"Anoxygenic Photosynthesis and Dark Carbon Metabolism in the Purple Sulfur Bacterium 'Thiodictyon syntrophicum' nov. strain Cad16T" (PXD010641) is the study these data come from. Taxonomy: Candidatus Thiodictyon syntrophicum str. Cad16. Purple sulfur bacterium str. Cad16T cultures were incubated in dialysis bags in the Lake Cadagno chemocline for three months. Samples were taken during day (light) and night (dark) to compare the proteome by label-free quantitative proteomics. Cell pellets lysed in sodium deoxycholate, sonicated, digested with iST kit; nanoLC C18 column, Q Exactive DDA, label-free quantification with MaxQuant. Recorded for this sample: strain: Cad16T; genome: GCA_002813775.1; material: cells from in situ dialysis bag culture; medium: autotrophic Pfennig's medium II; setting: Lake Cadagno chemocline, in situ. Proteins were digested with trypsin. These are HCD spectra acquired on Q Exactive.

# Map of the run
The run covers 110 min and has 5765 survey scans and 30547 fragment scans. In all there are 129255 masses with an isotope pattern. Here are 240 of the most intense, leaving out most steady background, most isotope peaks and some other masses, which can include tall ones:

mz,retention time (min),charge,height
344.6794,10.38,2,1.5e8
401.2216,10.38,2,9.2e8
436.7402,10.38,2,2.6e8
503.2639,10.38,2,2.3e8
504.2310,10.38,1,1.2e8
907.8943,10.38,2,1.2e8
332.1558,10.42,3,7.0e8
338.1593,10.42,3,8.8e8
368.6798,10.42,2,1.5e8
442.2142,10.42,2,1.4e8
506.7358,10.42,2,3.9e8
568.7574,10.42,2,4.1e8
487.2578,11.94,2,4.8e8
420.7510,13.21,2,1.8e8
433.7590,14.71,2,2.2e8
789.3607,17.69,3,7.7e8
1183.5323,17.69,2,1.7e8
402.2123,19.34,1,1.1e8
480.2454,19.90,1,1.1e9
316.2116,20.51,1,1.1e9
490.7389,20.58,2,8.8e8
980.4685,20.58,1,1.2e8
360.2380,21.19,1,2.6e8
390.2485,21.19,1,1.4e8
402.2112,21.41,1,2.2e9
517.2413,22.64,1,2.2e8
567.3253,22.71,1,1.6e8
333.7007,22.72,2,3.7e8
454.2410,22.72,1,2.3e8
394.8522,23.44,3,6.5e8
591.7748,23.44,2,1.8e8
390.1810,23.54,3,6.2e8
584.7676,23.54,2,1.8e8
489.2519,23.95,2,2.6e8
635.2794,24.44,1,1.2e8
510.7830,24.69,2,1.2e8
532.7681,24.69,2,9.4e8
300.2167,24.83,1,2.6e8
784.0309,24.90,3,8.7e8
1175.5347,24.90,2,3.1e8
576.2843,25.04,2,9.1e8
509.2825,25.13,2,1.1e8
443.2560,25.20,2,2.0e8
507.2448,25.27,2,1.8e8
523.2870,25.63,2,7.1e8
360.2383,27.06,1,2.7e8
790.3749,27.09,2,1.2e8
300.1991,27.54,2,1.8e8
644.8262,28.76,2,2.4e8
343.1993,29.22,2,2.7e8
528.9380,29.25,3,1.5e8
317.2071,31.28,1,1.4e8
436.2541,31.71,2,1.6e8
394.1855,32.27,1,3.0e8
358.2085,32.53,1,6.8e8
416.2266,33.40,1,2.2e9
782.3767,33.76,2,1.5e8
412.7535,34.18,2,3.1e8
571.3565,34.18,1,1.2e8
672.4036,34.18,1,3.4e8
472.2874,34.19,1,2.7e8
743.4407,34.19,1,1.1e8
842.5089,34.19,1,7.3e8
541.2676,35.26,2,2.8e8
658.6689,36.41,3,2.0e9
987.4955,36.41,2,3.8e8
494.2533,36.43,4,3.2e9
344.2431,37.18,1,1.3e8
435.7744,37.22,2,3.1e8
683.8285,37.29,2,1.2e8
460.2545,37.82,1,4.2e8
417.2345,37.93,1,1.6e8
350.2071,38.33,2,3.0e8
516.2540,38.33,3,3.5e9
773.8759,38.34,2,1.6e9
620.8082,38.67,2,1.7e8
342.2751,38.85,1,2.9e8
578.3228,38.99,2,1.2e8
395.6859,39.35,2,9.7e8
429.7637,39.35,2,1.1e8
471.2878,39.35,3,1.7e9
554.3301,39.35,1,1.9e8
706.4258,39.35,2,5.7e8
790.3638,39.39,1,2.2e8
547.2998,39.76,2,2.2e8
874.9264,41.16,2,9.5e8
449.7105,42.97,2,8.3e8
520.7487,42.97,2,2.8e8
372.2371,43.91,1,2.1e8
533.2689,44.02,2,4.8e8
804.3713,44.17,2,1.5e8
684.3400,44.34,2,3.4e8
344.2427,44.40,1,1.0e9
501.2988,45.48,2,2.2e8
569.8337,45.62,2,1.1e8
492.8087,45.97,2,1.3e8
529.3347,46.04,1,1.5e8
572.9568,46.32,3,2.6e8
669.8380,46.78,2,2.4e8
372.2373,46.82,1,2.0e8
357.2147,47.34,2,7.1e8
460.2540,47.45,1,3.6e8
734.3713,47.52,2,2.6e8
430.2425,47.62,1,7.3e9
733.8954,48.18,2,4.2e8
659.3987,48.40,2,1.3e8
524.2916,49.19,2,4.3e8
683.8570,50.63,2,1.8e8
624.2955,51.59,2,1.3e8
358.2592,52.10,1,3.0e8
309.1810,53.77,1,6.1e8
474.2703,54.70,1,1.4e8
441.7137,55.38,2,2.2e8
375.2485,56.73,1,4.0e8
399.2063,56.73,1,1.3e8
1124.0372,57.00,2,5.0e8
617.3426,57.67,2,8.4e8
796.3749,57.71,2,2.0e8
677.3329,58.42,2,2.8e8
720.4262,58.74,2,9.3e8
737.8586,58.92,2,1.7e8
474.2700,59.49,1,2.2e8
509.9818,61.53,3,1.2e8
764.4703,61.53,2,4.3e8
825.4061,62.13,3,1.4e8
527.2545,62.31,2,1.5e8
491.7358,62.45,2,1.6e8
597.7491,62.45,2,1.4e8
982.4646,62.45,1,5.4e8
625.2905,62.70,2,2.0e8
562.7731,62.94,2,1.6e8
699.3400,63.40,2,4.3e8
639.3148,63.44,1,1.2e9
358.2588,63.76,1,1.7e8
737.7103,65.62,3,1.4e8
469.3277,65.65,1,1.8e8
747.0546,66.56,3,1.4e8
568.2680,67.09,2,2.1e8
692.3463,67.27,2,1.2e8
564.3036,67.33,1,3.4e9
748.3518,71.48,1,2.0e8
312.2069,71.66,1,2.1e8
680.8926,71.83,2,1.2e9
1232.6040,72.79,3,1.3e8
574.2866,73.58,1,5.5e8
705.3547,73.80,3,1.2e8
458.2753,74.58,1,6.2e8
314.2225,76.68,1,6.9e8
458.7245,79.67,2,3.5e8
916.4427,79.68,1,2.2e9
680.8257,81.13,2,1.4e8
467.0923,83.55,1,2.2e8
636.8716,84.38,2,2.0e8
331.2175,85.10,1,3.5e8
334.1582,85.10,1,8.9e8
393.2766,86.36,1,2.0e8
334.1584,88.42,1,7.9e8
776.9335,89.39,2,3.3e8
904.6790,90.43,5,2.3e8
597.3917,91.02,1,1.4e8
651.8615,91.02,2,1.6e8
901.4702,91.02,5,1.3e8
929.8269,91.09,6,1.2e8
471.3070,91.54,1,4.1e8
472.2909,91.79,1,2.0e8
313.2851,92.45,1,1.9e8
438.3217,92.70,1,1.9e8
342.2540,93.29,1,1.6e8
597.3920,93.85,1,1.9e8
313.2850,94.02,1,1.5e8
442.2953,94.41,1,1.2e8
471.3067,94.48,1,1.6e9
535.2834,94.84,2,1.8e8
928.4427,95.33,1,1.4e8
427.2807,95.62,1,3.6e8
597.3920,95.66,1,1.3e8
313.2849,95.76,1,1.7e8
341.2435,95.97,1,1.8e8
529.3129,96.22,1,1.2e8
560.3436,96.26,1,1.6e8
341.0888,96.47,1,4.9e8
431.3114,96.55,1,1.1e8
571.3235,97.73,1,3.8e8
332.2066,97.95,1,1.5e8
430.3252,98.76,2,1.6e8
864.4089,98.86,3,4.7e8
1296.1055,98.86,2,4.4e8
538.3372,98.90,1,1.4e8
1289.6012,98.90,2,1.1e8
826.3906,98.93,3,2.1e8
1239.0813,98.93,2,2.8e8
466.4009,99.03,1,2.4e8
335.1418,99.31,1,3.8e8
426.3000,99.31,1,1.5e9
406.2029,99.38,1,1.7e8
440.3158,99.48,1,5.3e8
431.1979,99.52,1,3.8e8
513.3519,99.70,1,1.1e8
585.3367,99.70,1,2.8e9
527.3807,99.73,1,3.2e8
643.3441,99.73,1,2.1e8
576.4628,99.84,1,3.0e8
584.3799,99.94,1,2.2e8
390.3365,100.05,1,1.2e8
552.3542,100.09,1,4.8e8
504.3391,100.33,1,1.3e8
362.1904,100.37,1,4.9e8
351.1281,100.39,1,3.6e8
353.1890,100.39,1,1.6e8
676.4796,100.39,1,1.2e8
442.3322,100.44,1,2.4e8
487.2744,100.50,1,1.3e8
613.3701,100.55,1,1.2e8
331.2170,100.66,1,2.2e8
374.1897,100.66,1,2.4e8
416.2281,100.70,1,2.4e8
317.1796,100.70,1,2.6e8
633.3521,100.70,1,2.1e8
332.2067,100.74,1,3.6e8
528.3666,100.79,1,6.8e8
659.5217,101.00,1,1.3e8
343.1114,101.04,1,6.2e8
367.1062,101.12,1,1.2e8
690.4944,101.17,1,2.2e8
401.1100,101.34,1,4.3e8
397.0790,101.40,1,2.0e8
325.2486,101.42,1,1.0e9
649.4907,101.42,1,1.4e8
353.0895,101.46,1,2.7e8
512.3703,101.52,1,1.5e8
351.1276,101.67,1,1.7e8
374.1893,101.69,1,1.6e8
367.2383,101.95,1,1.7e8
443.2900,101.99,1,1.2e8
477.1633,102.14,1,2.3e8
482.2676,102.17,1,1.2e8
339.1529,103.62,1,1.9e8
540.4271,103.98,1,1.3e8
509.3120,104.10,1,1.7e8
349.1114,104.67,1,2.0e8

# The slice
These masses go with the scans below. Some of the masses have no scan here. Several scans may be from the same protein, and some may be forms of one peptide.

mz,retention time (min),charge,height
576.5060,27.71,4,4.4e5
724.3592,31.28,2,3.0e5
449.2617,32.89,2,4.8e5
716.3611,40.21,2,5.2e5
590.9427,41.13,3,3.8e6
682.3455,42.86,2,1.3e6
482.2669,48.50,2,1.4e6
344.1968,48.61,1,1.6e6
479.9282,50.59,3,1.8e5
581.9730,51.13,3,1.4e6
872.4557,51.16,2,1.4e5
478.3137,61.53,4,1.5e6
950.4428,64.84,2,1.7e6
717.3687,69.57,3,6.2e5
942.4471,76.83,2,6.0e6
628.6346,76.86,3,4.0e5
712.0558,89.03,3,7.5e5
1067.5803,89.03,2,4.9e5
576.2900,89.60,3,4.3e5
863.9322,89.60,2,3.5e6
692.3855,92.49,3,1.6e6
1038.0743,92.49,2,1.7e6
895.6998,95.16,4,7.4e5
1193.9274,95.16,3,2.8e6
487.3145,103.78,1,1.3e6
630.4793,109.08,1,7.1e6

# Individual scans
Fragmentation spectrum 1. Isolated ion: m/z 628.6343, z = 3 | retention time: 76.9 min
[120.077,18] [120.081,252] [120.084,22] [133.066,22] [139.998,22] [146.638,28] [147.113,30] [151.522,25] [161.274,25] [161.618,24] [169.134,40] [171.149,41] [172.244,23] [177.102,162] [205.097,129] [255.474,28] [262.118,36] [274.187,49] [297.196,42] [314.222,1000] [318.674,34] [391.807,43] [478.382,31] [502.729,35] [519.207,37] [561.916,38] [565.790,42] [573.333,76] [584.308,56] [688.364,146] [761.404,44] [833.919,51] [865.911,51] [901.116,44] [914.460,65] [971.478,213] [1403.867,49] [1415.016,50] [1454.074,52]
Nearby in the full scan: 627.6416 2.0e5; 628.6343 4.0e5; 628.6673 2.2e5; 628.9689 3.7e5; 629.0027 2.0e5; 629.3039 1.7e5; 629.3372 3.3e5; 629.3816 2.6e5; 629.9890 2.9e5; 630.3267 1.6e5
Explained peaks: [(147.11, "y1 +K"), (761.40, "y7"), (565.79, "y11^2"), (205.10, "b2 +GF"), (262.12, "b3 +G"), (177.10, "a2"), (120.08, "imm(F)")]
Ranked matches:
#1 GFGFVDMPNGTEAETAIK (90%)
Another precursor seems to contribute: VVNVASFPVGPEDAVEVR (3+), giving y2 274.19, y5 573.33, y6 688.36, y8 914.46, y9 971.48

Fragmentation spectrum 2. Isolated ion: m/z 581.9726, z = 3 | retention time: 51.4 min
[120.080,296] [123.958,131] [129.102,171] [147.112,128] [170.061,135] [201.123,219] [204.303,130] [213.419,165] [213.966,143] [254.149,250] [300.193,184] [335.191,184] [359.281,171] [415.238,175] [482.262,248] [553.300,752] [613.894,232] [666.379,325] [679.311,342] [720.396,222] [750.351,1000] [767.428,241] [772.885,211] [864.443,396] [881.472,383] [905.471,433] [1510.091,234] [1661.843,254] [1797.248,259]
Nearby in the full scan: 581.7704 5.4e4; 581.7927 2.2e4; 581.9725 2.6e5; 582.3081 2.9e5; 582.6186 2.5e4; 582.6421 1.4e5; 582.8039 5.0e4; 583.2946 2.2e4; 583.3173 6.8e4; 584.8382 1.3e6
Explained peaks: [(147.11, "y1 +K"), (335.19, "y3 +ST"), (482.26, "y4 +F"), (553.30, "y5 +A"), (666.38, "y6 +L"), (767.43, "y7 +T"), (881.47, "y8 +N"), (679.31, "b6"), (750.35, "b7 +A"), (129.10, "y1-18"), (864.44, "y8-17"), (120.08, "imm(F)")]
Ranked matches:
#1 GQHVEQALNTLAFSTK (99%)

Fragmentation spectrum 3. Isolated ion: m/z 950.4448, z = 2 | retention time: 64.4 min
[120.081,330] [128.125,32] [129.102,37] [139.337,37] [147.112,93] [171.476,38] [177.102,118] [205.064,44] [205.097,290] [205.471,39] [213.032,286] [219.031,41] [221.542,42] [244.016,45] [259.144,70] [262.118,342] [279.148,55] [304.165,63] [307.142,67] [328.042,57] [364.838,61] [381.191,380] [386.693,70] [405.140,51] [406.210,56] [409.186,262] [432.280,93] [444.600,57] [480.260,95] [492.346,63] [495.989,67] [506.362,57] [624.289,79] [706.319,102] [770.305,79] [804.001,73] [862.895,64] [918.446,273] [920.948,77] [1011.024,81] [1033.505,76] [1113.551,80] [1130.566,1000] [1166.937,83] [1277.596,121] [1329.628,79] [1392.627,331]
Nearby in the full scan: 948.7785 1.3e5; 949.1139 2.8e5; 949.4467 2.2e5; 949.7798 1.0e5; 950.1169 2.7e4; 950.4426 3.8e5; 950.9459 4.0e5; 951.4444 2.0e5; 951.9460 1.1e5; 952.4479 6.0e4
Compared with scan 1, this peptide measures about 15.99 Da heavier. The peaks in common include scan 1's b2, b3 and y1.
Explained peaks: [(147.11, "y1 +K"), (432.28, "y4 +TAI"), (1033.51, "y10"), (1130.57, "y11 +P"), (1277.60, "y12 +M[+15.9949]"), (1392.63, "y13 +D"), (205.10, "b2 +GF"), (262.12, "b3 +G"), (409.19, "b4 +F"), (129.10, "y1-18"), (706.32, "b7-64"), (177.10, "a2"), (381.19, "a4"), (918.45, "p-64^2"), (304.17, "int. GFV"), (120.08, "imm(F)")]
Ranked matches:
#1 GFGFVDM[+15.9949]PNGTEAETAIK (99%)

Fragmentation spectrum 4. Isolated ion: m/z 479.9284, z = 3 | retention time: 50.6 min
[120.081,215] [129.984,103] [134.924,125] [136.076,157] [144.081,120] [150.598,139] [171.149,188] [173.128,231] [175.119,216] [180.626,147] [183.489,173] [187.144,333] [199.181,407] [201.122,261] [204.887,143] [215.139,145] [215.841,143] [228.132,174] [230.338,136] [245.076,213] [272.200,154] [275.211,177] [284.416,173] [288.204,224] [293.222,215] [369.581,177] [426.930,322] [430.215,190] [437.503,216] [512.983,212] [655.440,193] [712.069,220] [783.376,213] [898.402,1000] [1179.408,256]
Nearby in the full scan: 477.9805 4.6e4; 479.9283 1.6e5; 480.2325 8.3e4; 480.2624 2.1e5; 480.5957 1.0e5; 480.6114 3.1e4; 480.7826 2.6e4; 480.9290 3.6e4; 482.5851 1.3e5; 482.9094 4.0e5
Explained peaks: [(175.12, "y1 +R"), (288.20, "y2 +I"), (783.38, "y6"), (898.40, "y7 +D"), (201.12, "b2 +VT"), (173.13, "a2")]
Ranked matches:
#1 VTLLLDEDNHIR (85%)

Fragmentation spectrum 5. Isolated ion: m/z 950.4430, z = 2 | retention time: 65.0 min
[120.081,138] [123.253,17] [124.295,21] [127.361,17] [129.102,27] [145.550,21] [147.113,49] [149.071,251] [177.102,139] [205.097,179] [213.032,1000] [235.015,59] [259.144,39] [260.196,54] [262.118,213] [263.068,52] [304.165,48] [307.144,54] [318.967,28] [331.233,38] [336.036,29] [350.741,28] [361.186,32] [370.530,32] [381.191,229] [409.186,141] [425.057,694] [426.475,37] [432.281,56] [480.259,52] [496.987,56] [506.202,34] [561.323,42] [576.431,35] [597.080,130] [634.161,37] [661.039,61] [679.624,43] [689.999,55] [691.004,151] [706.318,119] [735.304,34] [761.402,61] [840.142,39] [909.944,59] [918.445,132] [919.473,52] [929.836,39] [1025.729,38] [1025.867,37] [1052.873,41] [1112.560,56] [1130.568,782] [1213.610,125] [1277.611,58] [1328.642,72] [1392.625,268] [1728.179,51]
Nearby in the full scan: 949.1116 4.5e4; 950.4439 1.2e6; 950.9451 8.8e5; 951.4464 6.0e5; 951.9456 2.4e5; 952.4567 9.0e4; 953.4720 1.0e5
Same precursor as scan 3. The peaks in common include that scan's b2, b3, b4, y1, y4, y11, y12 and y13.
Explained peaks: [(147.11, "y1 +K"), (260.20, "y2 +I"), (331.23, "y3 +A"), (432.28, "y4 +T"), (561.32, "y5 +E"), (761.40, "y7 +EA"), (919.47, "y9 +GT"), (1130.57, "y11 +PN"), (1277.61, "y12 +M[+15.9949]"), (1392.63, "y13 +D"), (205.10, "b2 +GF"), (262.12, "b3 +G"), (409.19, "b4 +F"), (129.10, "y1-18"), (1112.56, "y11-18"), (1213.61, "y12-64"), (706.32, "b7-64"), (177.10, "a2"), (381.19, "a4"), (918.45, "p-64^2"), (304.17, "int. GFV"), (120.08, "imm(F)")]
Ranked matches:
#1 GFGFVDM[+15.9949]PNGTEAETAIK (99%)

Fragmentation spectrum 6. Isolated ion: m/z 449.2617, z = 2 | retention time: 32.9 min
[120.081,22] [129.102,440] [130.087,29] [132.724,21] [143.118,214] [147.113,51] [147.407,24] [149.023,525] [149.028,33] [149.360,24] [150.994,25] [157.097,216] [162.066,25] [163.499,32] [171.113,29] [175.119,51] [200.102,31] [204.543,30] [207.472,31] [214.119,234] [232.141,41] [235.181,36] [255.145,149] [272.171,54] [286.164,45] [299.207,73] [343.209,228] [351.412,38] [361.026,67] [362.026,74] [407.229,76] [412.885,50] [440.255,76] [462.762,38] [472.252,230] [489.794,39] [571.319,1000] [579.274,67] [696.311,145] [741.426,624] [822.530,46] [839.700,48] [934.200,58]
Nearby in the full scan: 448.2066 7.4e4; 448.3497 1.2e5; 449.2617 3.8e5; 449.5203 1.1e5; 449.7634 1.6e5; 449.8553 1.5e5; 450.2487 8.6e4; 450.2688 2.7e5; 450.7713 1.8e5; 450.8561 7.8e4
Explained peaks: [(175.12, "y1 +R"), (272.17, "y2 +P"), (343.21, "y3 +A"), (472.25, "y4 +E"), (571.32, "y5 +V"), (286.16, "y5^2"), (171.11, "b2 +GI"), (255.15, "y2-17"), (143.12, "a2"), (440.26, "p-18^2")]
Ranked matches:
#1 GIGVVEAPR (95%)

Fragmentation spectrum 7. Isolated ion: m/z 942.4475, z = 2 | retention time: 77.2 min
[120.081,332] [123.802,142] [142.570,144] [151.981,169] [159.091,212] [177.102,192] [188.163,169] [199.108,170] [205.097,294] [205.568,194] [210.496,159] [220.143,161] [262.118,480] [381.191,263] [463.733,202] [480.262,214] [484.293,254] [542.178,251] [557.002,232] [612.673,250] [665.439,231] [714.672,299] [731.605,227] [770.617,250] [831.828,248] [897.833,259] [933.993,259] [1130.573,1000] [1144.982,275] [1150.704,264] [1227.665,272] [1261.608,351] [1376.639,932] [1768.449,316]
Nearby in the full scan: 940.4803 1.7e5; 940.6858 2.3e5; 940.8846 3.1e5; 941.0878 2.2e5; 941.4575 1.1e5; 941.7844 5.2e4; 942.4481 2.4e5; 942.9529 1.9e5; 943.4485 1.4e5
Relative to scan 5, the neutral mass is about 15.99 Da lighter. Shared peaks include that scan's b2, b3 and y11. Moved by the same mass: scan 5's y12 to 1261.61, y13 to 1376.64.
Explained peaks: [(1130.57, "y11"), (1261.61, "y12 +M"), (1376.64, "y13 +D"), (205.10, "b2 +GF"), (262.12, "b3 +G"), (177.10, "a2"), (120.08, "imm(F)")]
Ranked matches:
#1 GFGFVDMPNGTEAETAIK (90%)

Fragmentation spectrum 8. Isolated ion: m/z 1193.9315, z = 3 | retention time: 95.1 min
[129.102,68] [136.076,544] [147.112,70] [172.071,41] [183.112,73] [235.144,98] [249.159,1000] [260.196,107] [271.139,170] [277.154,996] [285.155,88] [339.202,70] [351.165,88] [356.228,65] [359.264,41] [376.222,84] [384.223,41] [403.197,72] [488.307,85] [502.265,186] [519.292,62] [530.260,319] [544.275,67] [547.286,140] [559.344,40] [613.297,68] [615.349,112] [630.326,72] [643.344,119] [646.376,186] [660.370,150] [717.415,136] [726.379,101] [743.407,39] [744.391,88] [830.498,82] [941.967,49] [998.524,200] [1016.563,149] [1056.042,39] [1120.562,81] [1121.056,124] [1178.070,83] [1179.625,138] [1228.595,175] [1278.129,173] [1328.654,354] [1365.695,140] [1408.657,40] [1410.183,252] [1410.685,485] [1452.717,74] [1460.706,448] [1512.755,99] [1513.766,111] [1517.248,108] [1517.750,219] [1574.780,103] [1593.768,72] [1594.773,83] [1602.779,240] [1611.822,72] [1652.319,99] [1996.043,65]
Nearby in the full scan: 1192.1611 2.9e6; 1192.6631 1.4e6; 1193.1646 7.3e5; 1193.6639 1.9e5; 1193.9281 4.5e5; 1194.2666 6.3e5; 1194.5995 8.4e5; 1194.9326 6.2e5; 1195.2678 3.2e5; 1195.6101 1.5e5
Explained peaks: [(147.11, "y1 +K"), (260.20, "y2 +I"), (359.26, "y3 +V"), (488.31, "y4 +E"), (559.34, "y5 +A"), (646.38, "y6 +S"), (717.42, "y7 +A"), (830.50, "y8 +L"), (1016.56, "y10 +GE"), (1179.63, "y11 +Y"), (1365.70, "y13 +GE"), (1512.76, "y14 +F"), (1611.82, "y15 +V"), (1996.04, "y18 +LRD"), (998.52, "y18^2"), (1056.04, "y19^2 +D"), (1120.56, "y20^2 +E"), (1178.07, "y21^2 +D"), (1228.60, "y22^2 +T"), (1278.13, "y23^2 +V"), (1328.65, "y24^2 +T"), (1410.18, "y25^2 +Y"), (1460.71, "y26^2 +T"), (1517.25, "y27^2 +L"), (1602.78, "y29^2 +GN"), (1652.32, "y30^2 +V"), (277.15, "b2 +IY"), (376.22, "b3 +V"), (547.29, "b5 +GN"), (660.37, "b6 +L"), (129.10, "y1-18"), (1593.77, "y29-18^2"), (530.26, "b5-17"), (643.34, "b6-17"), (743.41, "b7-18"), (744.39, "b7-17"), (249.16, "a2"), (519.29, "a5"), (172.07, "int. GN"), (271.14, "int. VGN"), (285.16, "int. GNL"), (384.22, "int. VGNL"), (136.08, "imm(Y)"), (1121.06, "y20^2+i"), (1410.69, "y25^2+i"), (1513.77, "y14+i"), (1517.75, "y27^2+i")]
Ranked matches:
#1 IYVGNLTYTVTDEDLRDVFGEYGELASAEVIK (99%)

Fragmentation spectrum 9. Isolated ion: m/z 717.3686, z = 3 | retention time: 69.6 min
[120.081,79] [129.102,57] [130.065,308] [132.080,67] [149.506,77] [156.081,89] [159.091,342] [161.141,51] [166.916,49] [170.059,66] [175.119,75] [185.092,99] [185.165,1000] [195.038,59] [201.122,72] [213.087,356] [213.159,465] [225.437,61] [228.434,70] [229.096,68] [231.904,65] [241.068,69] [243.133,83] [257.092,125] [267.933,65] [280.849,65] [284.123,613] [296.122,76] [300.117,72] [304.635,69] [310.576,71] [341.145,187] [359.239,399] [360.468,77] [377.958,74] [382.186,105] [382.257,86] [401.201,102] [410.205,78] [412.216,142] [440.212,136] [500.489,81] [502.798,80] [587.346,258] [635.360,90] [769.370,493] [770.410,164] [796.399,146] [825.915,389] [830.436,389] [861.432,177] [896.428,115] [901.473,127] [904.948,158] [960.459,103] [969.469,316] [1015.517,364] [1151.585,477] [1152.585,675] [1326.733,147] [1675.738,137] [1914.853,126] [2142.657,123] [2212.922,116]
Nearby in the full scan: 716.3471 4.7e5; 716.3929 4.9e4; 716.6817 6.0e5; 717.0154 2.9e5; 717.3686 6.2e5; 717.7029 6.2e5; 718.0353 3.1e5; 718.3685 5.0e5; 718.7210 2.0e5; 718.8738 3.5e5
Explained peaks: [(175.12, "y1 +R"), (359.24, "y3 +AL"), (587.35, "y5 +ID"), (830.44, "y8 +GAD"), (901.47, "y9 +A"), (1015.52, "y10 +N"), (1152.59, "y11 +H"), (769.37, "y15^2"), (825.92, "y16^2 +I"), (861.43, "y17^2 +A"), (904.95, "y18^2 +S"), (969.47, "y19^2 +E"), (213.16, "b2 +VL"), (896.43, "b18^2"), (960.46, "y19-18^2"), (185.17, "a2"), (243.13, "int. LE"), (401.20, "int. LESA")]
Ranked matches:
#1 VLESAIANAEHNAGADIDALR (99%)

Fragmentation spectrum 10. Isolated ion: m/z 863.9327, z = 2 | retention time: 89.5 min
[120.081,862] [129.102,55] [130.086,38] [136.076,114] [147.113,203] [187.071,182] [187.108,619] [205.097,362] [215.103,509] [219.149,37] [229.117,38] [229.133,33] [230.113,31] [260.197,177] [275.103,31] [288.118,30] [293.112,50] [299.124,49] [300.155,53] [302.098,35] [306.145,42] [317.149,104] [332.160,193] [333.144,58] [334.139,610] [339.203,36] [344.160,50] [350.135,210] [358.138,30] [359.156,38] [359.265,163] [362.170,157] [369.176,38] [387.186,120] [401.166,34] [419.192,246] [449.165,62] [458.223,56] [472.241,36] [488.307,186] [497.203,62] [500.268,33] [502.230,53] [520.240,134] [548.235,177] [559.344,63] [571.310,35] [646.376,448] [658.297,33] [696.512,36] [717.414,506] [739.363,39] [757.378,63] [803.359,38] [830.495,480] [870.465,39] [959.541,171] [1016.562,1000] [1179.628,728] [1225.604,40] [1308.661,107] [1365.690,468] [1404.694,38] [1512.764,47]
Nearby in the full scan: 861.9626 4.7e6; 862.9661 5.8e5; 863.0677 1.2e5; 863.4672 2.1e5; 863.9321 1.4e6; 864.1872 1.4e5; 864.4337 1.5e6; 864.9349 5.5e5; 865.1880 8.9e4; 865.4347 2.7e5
Compared with scan 8, the neutral mass is about 1852.92 Da lighter. The peaks in common include that scan's y5, y6, y7, y8, y10, y11, y13 and y14.
Explained peaks: [(147.11, "y1 +K"), (260.20, "y2 +I"), (359.27, "y3 +V"), (488.31, "y4 +E"), (559.34, "y5 +A"), (646.38, "y6 +S"), (717.41, "y7 +A"), (830.50, "y8 +L"), (959.54, "y9 +E"), (1016.56, "y10 +G"), (1179.63, "y11 +Y"), (1308.66, "y12 +E"), (1365.69, "y13 +G"), (1512.76, "y14 +F"), (215.10, "b2 +DV"), (362.17, "b3 +F"), (419.19, "b4 +G"), (548.24, "b5 +E"), (129.10, "y1-18"), (130.09, "y1-17"), (500.27, "y10-17^2"), (344.16, "b3-18"), (187.11, "a2"), (520.24, "a5"), (187.07, "int. GE"), (205.10, "int. FG"), (229.12, "int. EV"), (230.11, "int. ASA"), (275.10, "int. EY-18"), (288.12, "int. SAE"), (293.11, "int. EY"), (300.16, "int. GEL"), (334.14, "int. FGE"), (350.14, "int. GEY"), (359.16, "int. ASAE"), (387.19, "int. SAEV"), (497.20, "int. FGEY"), (120.08, "imm(F)"), (136.08, "imm(Y)")]
Ranked matches:
#1 DVFGEYGELASAEVIK (99%)

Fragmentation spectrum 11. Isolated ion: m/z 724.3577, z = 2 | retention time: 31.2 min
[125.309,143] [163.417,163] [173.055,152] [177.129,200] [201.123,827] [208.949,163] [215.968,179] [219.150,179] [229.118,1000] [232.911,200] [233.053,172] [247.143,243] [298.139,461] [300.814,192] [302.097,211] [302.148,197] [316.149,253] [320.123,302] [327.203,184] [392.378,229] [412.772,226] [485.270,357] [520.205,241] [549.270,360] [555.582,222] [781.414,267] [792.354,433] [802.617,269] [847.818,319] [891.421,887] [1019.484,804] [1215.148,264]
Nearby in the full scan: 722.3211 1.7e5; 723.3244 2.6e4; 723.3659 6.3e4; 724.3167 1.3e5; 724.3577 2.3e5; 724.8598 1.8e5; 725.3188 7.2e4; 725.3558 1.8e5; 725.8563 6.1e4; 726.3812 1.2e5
Explained peaks: [(549.27, "y5"), (792.35, "y7 +NE"), (891.42, "y8 +V"), (1019.48, "y9 +Q"), (229.12, "b2 +VE"), (316.15, "b3 +S"), (485.27, "y5-64"), (298.14, "b3-18"), (201.12, "a2")]
Ranked matches:
#1 VESIQVNEGPTM[+15.9949]K (99%)

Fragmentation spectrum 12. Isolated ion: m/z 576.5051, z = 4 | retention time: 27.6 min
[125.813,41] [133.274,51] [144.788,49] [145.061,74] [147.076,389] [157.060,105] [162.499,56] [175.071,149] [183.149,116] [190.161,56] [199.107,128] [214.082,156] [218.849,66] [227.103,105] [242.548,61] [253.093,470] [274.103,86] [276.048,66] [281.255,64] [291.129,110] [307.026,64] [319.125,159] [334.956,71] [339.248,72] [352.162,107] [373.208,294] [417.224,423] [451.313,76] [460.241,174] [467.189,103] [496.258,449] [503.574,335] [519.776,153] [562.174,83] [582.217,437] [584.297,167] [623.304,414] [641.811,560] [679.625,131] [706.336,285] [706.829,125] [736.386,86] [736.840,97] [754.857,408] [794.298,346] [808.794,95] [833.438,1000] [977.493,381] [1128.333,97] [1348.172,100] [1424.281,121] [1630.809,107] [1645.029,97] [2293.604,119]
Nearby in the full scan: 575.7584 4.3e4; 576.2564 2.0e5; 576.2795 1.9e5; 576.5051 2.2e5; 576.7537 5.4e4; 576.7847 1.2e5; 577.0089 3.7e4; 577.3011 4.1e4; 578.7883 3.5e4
Explained peaks: [(519.78, "y10^2"), (584.30, "y11^2 +E"), (641.81, "y12^2 +D"), (706.34, "y13^2 +E"), (754.86, "y14^2 +P"), (503.57, "y14^3"), (253.09, "b2 +DH"), (352.16, "b3 +V"), (467.19, "b4 +D"), (582.22, "b5 +D"), (794.30, "b7 +PD")]
Ranked matches:
#1 DHVDDPDPEDEGDRPQAPAAR isolated at M+1 (90%)

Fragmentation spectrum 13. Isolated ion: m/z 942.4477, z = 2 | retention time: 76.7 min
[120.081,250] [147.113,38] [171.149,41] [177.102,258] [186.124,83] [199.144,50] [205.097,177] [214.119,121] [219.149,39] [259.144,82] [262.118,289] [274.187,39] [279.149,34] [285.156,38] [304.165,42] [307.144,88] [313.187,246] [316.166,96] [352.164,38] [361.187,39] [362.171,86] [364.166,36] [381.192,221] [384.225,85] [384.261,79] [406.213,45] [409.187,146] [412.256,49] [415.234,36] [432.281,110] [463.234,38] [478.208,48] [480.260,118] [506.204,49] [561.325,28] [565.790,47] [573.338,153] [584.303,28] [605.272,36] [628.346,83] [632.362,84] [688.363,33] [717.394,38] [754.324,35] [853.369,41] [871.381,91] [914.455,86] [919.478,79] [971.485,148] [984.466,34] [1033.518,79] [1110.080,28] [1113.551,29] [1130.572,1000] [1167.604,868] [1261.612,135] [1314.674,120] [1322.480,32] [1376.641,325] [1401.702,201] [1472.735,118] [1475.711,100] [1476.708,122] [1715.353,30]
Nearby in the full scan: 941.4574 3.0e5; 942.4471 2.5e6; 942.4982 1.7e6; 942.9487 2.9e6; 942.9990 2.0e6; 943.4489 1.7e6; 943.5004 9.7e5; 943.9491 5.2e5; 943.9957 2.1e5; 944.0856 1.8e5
The same neutral mass as scan 1, at another charge and at about the same time. Shared peaks include that scan's b2, b3, y1 and y11^2.
Explained peaks: [(147.11, "y1 +K"), (432.28, "y4 +TAI"), (561.33, "y5 +E"), (632.36, "y6 +A"), (919.48, "y9 +GTE"), (1033.52, "y10 +N"), (1130.57, "y11 +P"), (565.79, "y11^2"), (1261.61, "y12 +M"), (1376.64, "y13 +D"), (1475.71, "y14 +V"), (205.10, "b2 +GF"), (262.12, "b3 +G"), (409.19, "b4 +F"), (754.32, "b7 +VDM"), (1113.55, "y11-17"), (605.27, "b6-18"), (177.10, "a2"), (381.19, "a4"), (304.17, "int. GFV"), (352.16, "int. FGF"), (362.17, "int. FVD"), (120.08, "imm(F)"), (1476.71, "y14+i")]
Ranked matches:
#1 GFGFVDMPNGTEAETAIK (99%)

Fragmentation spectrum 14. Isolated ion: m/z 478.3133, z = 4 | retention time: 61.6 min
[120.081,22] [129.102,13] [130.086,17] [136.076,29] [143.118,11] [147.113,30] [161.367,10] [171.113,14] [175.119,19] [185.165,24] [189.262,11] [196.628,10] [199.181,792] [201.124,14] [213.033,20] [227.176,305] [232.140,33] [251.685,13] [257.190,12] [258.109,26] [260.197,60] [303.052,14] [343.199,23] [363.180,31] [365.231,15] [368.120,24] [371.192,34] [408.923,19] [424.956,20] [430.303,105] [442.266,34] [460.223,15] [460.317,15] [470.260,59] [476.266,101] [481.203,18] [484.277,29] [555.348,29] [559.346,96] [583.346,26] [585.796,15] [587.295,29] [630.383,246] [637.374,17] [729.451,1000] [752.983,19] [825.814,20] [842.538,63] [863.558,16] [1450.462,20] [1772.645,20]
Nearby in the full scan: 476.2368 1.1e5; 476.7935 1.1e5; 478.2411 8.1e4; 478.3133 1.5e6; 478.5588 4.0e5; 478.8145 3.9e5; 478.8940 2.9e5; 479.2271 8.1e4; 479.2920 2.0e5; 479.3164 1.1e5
Explained peaks: no ion series assigned
Ranked matches: no confident match

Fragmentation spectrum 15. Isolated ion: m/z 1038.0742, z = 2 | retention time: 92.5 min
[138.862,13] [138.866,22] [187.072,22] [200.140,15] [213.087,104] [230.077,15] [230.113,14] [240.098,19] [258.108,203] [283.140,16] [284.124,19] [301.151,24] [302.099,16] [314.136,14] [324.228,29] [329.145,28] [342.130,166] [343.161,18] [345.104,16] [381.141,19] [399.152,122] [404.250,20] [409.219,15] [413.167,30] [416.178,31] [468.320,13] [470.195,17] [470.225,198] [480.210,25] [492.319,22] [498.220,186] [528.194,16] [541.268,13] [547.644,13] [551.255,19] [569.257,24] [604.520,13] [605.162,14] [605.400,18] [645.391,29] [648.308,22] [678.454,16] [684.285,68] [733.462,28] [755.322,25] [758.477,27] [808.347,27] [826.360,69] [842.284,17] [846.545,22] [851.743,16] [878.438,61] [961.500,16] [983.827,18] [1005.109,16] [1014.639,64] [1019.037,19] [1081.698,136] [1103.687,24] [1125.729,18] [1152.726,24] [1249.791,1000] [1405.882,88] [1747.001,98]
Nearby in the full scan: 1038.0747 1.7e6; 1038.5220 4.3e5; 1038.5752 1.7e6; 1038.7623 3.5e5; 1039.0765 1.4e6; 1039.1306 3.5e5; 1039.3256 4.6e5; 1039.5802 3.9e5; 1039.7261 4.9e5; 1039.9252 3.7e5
Explained peaks: [(404.25, "y4"), (645.39, "y6 +QL"), (758.48, "y7 +L"), (1081.70, "y10 +PLL"), (1152.73, "y11 +A"), (1249.79, "y12 +P"), (1405.88, "y14 +GV"), (1747.00, "y17 +PDE"), (187.07, "b2 +AD"), (258.11, "b3 +A"), (329.15, "b4 +A"), (826.36, "b9"), (200.14, "y2-18"), (240.10, "b3-18"), (808.35, "b9-18"), (230.11, "a3"), (301.15, "a4"), (213.09, "int. PD"), (284.12, "int. APD"), (302.10, "int. DEG"), (324.23, "int. PLL"), (342.13, "int. PDE"), (399.15, "int. PDEG"), (413.17, "int. APDE"), (468.32, "int. LLLQ"), (492.32, "int. PAPLL"), (498.22, "int. PDEGV"), (605.40, "int. PAPLLL"), (678.45, "int. PLLLQL")]
Ranked matches:
#1 ADAAPDEGVPAPLLLQLSVAK (99%)

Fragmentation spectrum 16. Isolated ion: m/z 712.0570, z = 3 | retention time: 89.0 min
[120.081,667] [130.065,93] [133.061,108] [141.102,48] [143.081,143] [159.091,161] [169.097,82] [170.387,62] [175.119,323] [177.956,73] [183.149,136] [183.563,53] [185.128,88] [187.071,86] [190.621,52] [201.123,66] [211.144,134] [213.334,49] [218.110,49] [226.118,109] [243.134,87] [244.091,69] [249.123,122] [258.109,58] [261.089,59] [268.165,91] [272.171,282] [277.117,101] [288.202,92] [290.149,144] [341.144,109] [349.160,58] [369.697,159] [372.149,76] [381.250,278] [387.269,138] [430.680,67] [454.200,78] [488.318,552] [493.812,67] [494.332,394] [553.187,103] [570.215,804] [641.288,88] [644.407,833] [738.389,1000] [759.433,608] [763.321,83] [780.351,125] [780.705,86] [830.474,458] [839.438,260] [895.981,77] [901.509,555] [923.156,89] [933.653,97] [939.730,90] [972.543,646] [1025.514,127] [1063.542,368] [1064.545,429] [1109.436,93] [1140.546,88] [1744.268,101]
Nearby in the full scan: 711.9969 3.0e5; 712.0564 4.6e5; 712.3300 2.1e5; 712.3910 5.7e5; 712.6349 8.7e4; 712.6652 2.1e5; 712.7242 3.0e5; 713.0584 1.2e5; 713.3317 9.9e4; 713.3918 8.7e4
Explained peaks: [(175.12, "y1 +R"), (288.20, "y2 +L"), (387.27, "y3 +V"), (488.32, "y4 +T"), (644.41, "y6 +GV"), (759.43, "y7 +D"), (830.47, "y8 +A"), (901.51, "y9 +A"), (972.54, "y10 +A"), (381.25, "b4"), (494.33, "b5 +L"), (1063.54, "b11"), (141.10, "int. PA-28"), (143.08, "int. AA"), (169.10, "int. PA"), (183.15, "int. LP-28"), (187.07, "int. AD"), (201.12, "int. VT"), (211.14, "int. LP"), (226.12, "int. PAG"), (244.09, "int. AGD"), (258.11, "int. AAD"), (268.17, "int. GLP"), (341.14, "int. PAGD"), (570.22, "int. PAGDND"), (1064.55, "b11+i")]
Ranked matches:
#1 LGLPLPAGDNDVAAADGVTVLR (98%)

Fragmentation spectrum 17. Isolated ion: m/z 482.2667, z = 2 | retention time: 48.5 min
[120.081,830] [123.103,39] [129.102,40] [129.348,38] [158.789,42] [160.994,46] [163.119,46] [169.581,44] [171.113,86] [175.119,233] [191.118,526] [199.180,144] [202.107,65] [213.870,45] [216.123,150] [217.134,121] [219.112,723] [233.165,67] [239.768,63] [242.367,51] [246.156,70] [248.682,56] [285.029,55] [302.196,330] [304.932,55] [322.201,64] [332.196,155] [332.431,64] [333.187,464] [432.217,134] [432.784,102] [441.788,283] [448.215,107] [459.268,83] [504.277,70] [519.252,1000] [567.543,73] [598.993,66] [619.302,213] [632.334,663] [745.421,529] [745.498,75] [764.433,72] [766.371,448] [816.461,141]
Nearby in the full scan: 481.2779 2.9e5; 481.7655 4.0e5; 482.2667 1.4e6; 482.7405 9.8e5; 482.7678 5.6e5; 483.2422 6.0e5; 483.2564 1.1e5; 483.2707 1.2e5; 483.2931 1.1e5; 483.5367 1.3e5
Explained peaks: [(175.12, "y1 +R"), (246.16, "y2 +A"), (333.19, "y3 +S"), (448.22, "y4 +D"), (519.25, "y5 +A"), (632.33, "y6 +I"), (745.42, "y7 +L"), (816.46, "y8 +A"), (219.11, "b2 +FA"), (332.20, "b3 +L"), (191.12, "a2"), (120.08, "imm(F)")]
Ranked matches:
#1 FALIADSAR (99%)

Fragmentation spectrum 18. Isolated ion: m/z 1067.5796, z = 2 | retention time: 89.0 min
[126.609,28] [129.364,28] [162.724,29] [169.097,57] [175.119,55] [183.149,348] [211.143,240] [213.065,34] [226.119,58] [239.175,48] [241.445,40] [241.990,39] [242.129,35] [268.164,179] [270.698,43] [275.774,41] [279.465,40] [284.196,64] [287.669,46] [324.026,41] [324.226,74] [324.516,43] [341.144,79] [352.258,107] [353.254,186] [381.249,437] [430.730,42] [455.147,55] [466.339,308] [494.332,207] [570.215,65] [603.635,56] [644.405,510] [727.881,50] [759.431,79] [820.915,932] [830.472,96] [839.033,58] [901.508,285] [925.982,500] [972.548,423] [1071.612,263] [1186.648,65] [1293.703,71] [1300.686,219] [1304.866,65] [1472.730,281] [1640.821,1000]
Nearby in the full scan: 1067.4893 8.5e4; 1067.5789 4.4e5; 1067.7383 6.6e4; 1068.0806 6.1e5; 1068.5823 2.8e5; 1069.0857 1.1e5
Same neutral mass as scan 16, in a different charge state and at about the same time. Recurring here: that scan's b4, b5, y1, y6, y7, y8, y9 and y10.
Explained peaks: [(175.12, "y1 +R"), (644.41, "y6"), (759.43, "y7 +D"), (830.47, "y8 +A"), (901.51, "y9 +A"), (972.55, "y10 +A"), (1071.61, "y11 +V"), (1186.65, "y12 +D"), (1300.69, "y13 +N"), (1472.73, "y15 +GD"), (1640.82, "y17 +PA"), (820.92, "y17^2"), (925.98, "y19^2 +PL"), (284.20, "b3 +LGL"), (381.25, "b4 +P"), (494.33, "b5 +L"), (353.25, "a4"), (466.34, "a5"), (169.10, "int. PA"), (183.15, "int. LP-28"), (211.14, "int. LP"), (226.12, "int. PAG"), (268.16, "int. GLP"), (324.23, "int. LPL"), (341.14, "int. PAGD"), (570.22, "int. PAGDND")]
Ranked matches:
#1 LGLPLPAGDNDVAAADGVTVLR (99%)

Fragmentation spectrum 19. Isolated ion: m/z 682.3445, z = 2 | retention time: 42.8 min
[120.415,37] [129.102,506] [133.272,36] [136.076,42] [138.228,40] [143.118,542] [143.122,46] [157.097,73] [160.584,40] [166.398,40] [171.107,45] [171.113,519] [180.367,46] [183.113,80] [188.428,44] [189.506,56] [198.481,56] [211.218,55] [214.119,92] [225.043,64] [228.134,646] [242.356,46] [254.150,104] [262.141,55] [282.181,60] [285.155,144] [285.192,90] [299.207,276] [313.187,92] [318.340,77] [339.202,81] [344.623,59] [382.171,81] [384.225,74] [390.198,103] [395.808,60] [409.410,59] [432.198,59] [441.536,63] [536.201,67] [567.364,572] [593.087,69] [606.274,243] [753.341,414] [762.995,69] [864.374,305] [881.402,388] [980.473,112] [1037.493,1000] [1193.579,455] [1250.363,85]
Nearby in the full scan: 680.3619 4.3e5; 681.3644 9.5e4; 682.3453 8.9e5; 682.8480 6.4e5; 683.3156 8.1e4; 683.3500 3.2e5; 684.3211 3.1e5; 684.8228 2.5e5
Explained peaks: [(262.14, "y2 +DK"), (390.20, "y3 +Q"), (606.27, "y5 +SE"), (753.34, "y6 +F"), (881.40, "y7 +Q"), (980.47, "y8 +V"), (1037.49, "y9 +G"), (1193.58, "y11 +GV"), (171.11, "b2 +AV"), (228.13, "b3 +G"), (384.23, "b5 +VG"), (129.10, "y1-18"), (864.37, "y7-17"), (432.20, "y7-18^2"), (143.12, "a2"), (157.10, "int. VG"), (214.12, "int. GVG"), (285.16, "int. GVQ"), (313.19, "int. VGVG")]
Ranked matches:
#1 AVGVGVQFSEQDK (99%)

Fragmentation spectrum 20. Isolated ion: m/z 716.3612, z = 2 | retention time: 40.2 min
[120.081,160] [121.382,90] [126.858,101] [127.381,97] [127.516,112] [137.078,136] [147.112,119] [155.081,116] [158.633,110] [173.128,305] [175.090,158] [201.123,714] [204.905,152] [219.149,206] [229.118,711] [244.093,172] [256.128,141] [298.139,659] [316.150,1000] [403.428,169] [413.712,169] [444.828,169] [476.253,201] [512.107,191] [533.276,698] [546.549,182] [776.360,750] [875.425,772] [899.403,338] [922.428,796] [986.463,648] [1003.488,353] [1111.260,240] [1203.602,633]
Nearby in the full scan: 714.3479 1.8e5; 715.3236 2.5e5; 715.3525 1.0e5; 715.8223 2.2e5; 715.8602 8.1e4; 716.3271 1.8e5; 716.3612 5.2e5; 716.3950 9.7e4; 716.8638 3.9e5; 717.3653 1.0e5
Compared with scan 11, this peptide measures about 15.99 Da lighter. Recurring here: scan 11's b2 and b3. Moved by the same mass: scan 11's y5 to 533.28, y7 to 776.36, y8 to 875.43, y9 to 1003.49.
Explained peaks: [(147.11, "y1 +K"), (476.25, "y4 +PTM"), (533.28, "y5 +G"), (776.36, "y7 +NE"), (875.43, "y8 +V"), (1003.49, "y9 +Q"), (1203.60, "y11 +SI"), (229.12, "b2 +VE"), (316.15, "b3 +S"), (986.46, "y9-17"), (298.14, "b3-18"), (201.12, "a2"), (155.08, "int. GP"), (244.09, "int. NE"), (256.13, "int. GPT")]
Ranked matches:
#1 VESIQVNEGPTMK (99%)

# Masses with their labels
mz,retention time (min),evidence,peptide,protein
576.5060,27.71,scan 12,DHVDDPDPEDEGDRPQAPAAR isolated at M+1,zipA
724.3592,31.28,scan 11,VESIQVNEGPTM[+15.9949]K,rplV
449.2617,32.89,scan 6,GIGVVEAPR,Ni/Fe hydrogenase subunit alpha (A0A2K8UEF7)
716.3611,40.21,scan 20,VESIQVNEGPTMK,rplV
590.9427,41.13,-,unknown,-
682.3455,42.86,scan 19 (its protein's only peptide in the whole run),AVGVGVQFSEQDK,Pilus assembly protein PilZ (A0A2K8UB75) (rests on one peptide)
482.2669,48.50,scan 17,FALIADSAR,Folate-binding protein YgfZ (A0A2K8U506)
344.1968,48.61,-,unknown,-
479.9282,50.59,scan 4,VTLLLDEDNHIR,Ni/Fe hydrogenase subunit alpha (A0A2K8UEF7)
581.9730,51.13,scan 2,GQHVEQALNTLAFSTK,rplV
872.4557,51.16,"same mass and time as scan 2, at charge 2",GQHVEQALNTLAFSTK,rplV
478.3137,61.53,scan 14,unknown,-
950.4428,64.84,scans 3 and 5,GFGFVDM[+15.9949]PNGTEAETAIK,RNA-binding protein (A0A2K8UDF2)
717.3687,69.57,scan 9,VLESAIANAEHNAGADIDALR,rplV
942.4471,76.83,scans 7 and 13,GFGFVDMPNGTEAETAIK,RNA-binding protein (A0A2K8UDF2)
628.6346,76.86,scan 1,GFGFVDMPNGTEAETAIK,RNA-binding protein (A0A2K8UDF2)
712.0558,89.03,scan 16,LGLPLPAGDNDVAAADGVTVLR,Folate-binding protein YgfZ (A0A2K8U506)
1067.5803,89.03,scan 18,LGLPLPAGDNDVAAADGVTVLR,Folate-binding protein YgfZ (A0A2K8U506)
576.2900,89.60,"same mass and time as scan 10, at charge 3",DVFGEYGELASAEVIK,RNA-binding protein (A0A2K8UDF2)
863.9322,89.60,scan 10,DVFGEYGELASAEVIK,RNA-binding protein (A0A2K8UDF2)
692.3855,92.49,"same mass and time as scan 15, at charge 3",ADAAPDEGVPAPLLLQLSVAK,zipA
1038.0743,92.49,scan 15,ADAAPDEGVPAPLLLQLSVAK,zipA
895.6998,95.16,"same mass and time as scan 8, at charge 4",IYVGNLTYTVTDEDLRDVFGEYGELASAEVIK,RNA-binding protein (A0A2K8UDF2)
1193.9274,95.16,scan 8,IYVGNLTYTVTDEDLRDVFGEYGELASAEVIK,RNA-binding protein (A0A2K8UDF2)
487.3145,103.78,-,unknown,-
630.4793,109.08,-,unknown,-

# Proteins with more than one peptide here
- Scans 1, 3, 5, 7, 8, 10 and 13: 3 peptides of RNA-binding protein (THSYN_23525, A0A2K8UDF2, Candidatus Thiodictyon). These scans cover residues 3-34 and 43-60 of its 126 residues.
- Scans 2, 9, 11 and 20: 3 peptides of Large ribosomal subunit protein uL22 (rplV, A0A2K8UDM2, Candidatus Thiodictyon). These scans cover residues 26-41 and 50-83 of its 110 residues.
- Scans 4 and 6: 2 peptides of Ni/Fe hydrogenase subunit alpha (THSYN_22655, A0A2K8UEF7, Candidatus Thiodictyon). These scans cover residues 31-42 and 382-390 of its 501 residues.
- Scans 12 and 15: 2 peptides of Cell division protein ZipA (zipA, A0A2K8UDM3, Candidatus Thiodictyon). These scans cover residues 62-103 of its 235 residues.
- Scans 16, 17 and 18: 2 peptides of Folate-binding protein YgfZ (THSYN_06435, A0A2K8U506, Candidatus Thiodictyon). These scans cover residues 151-172 and 180-188 of its 348 residues.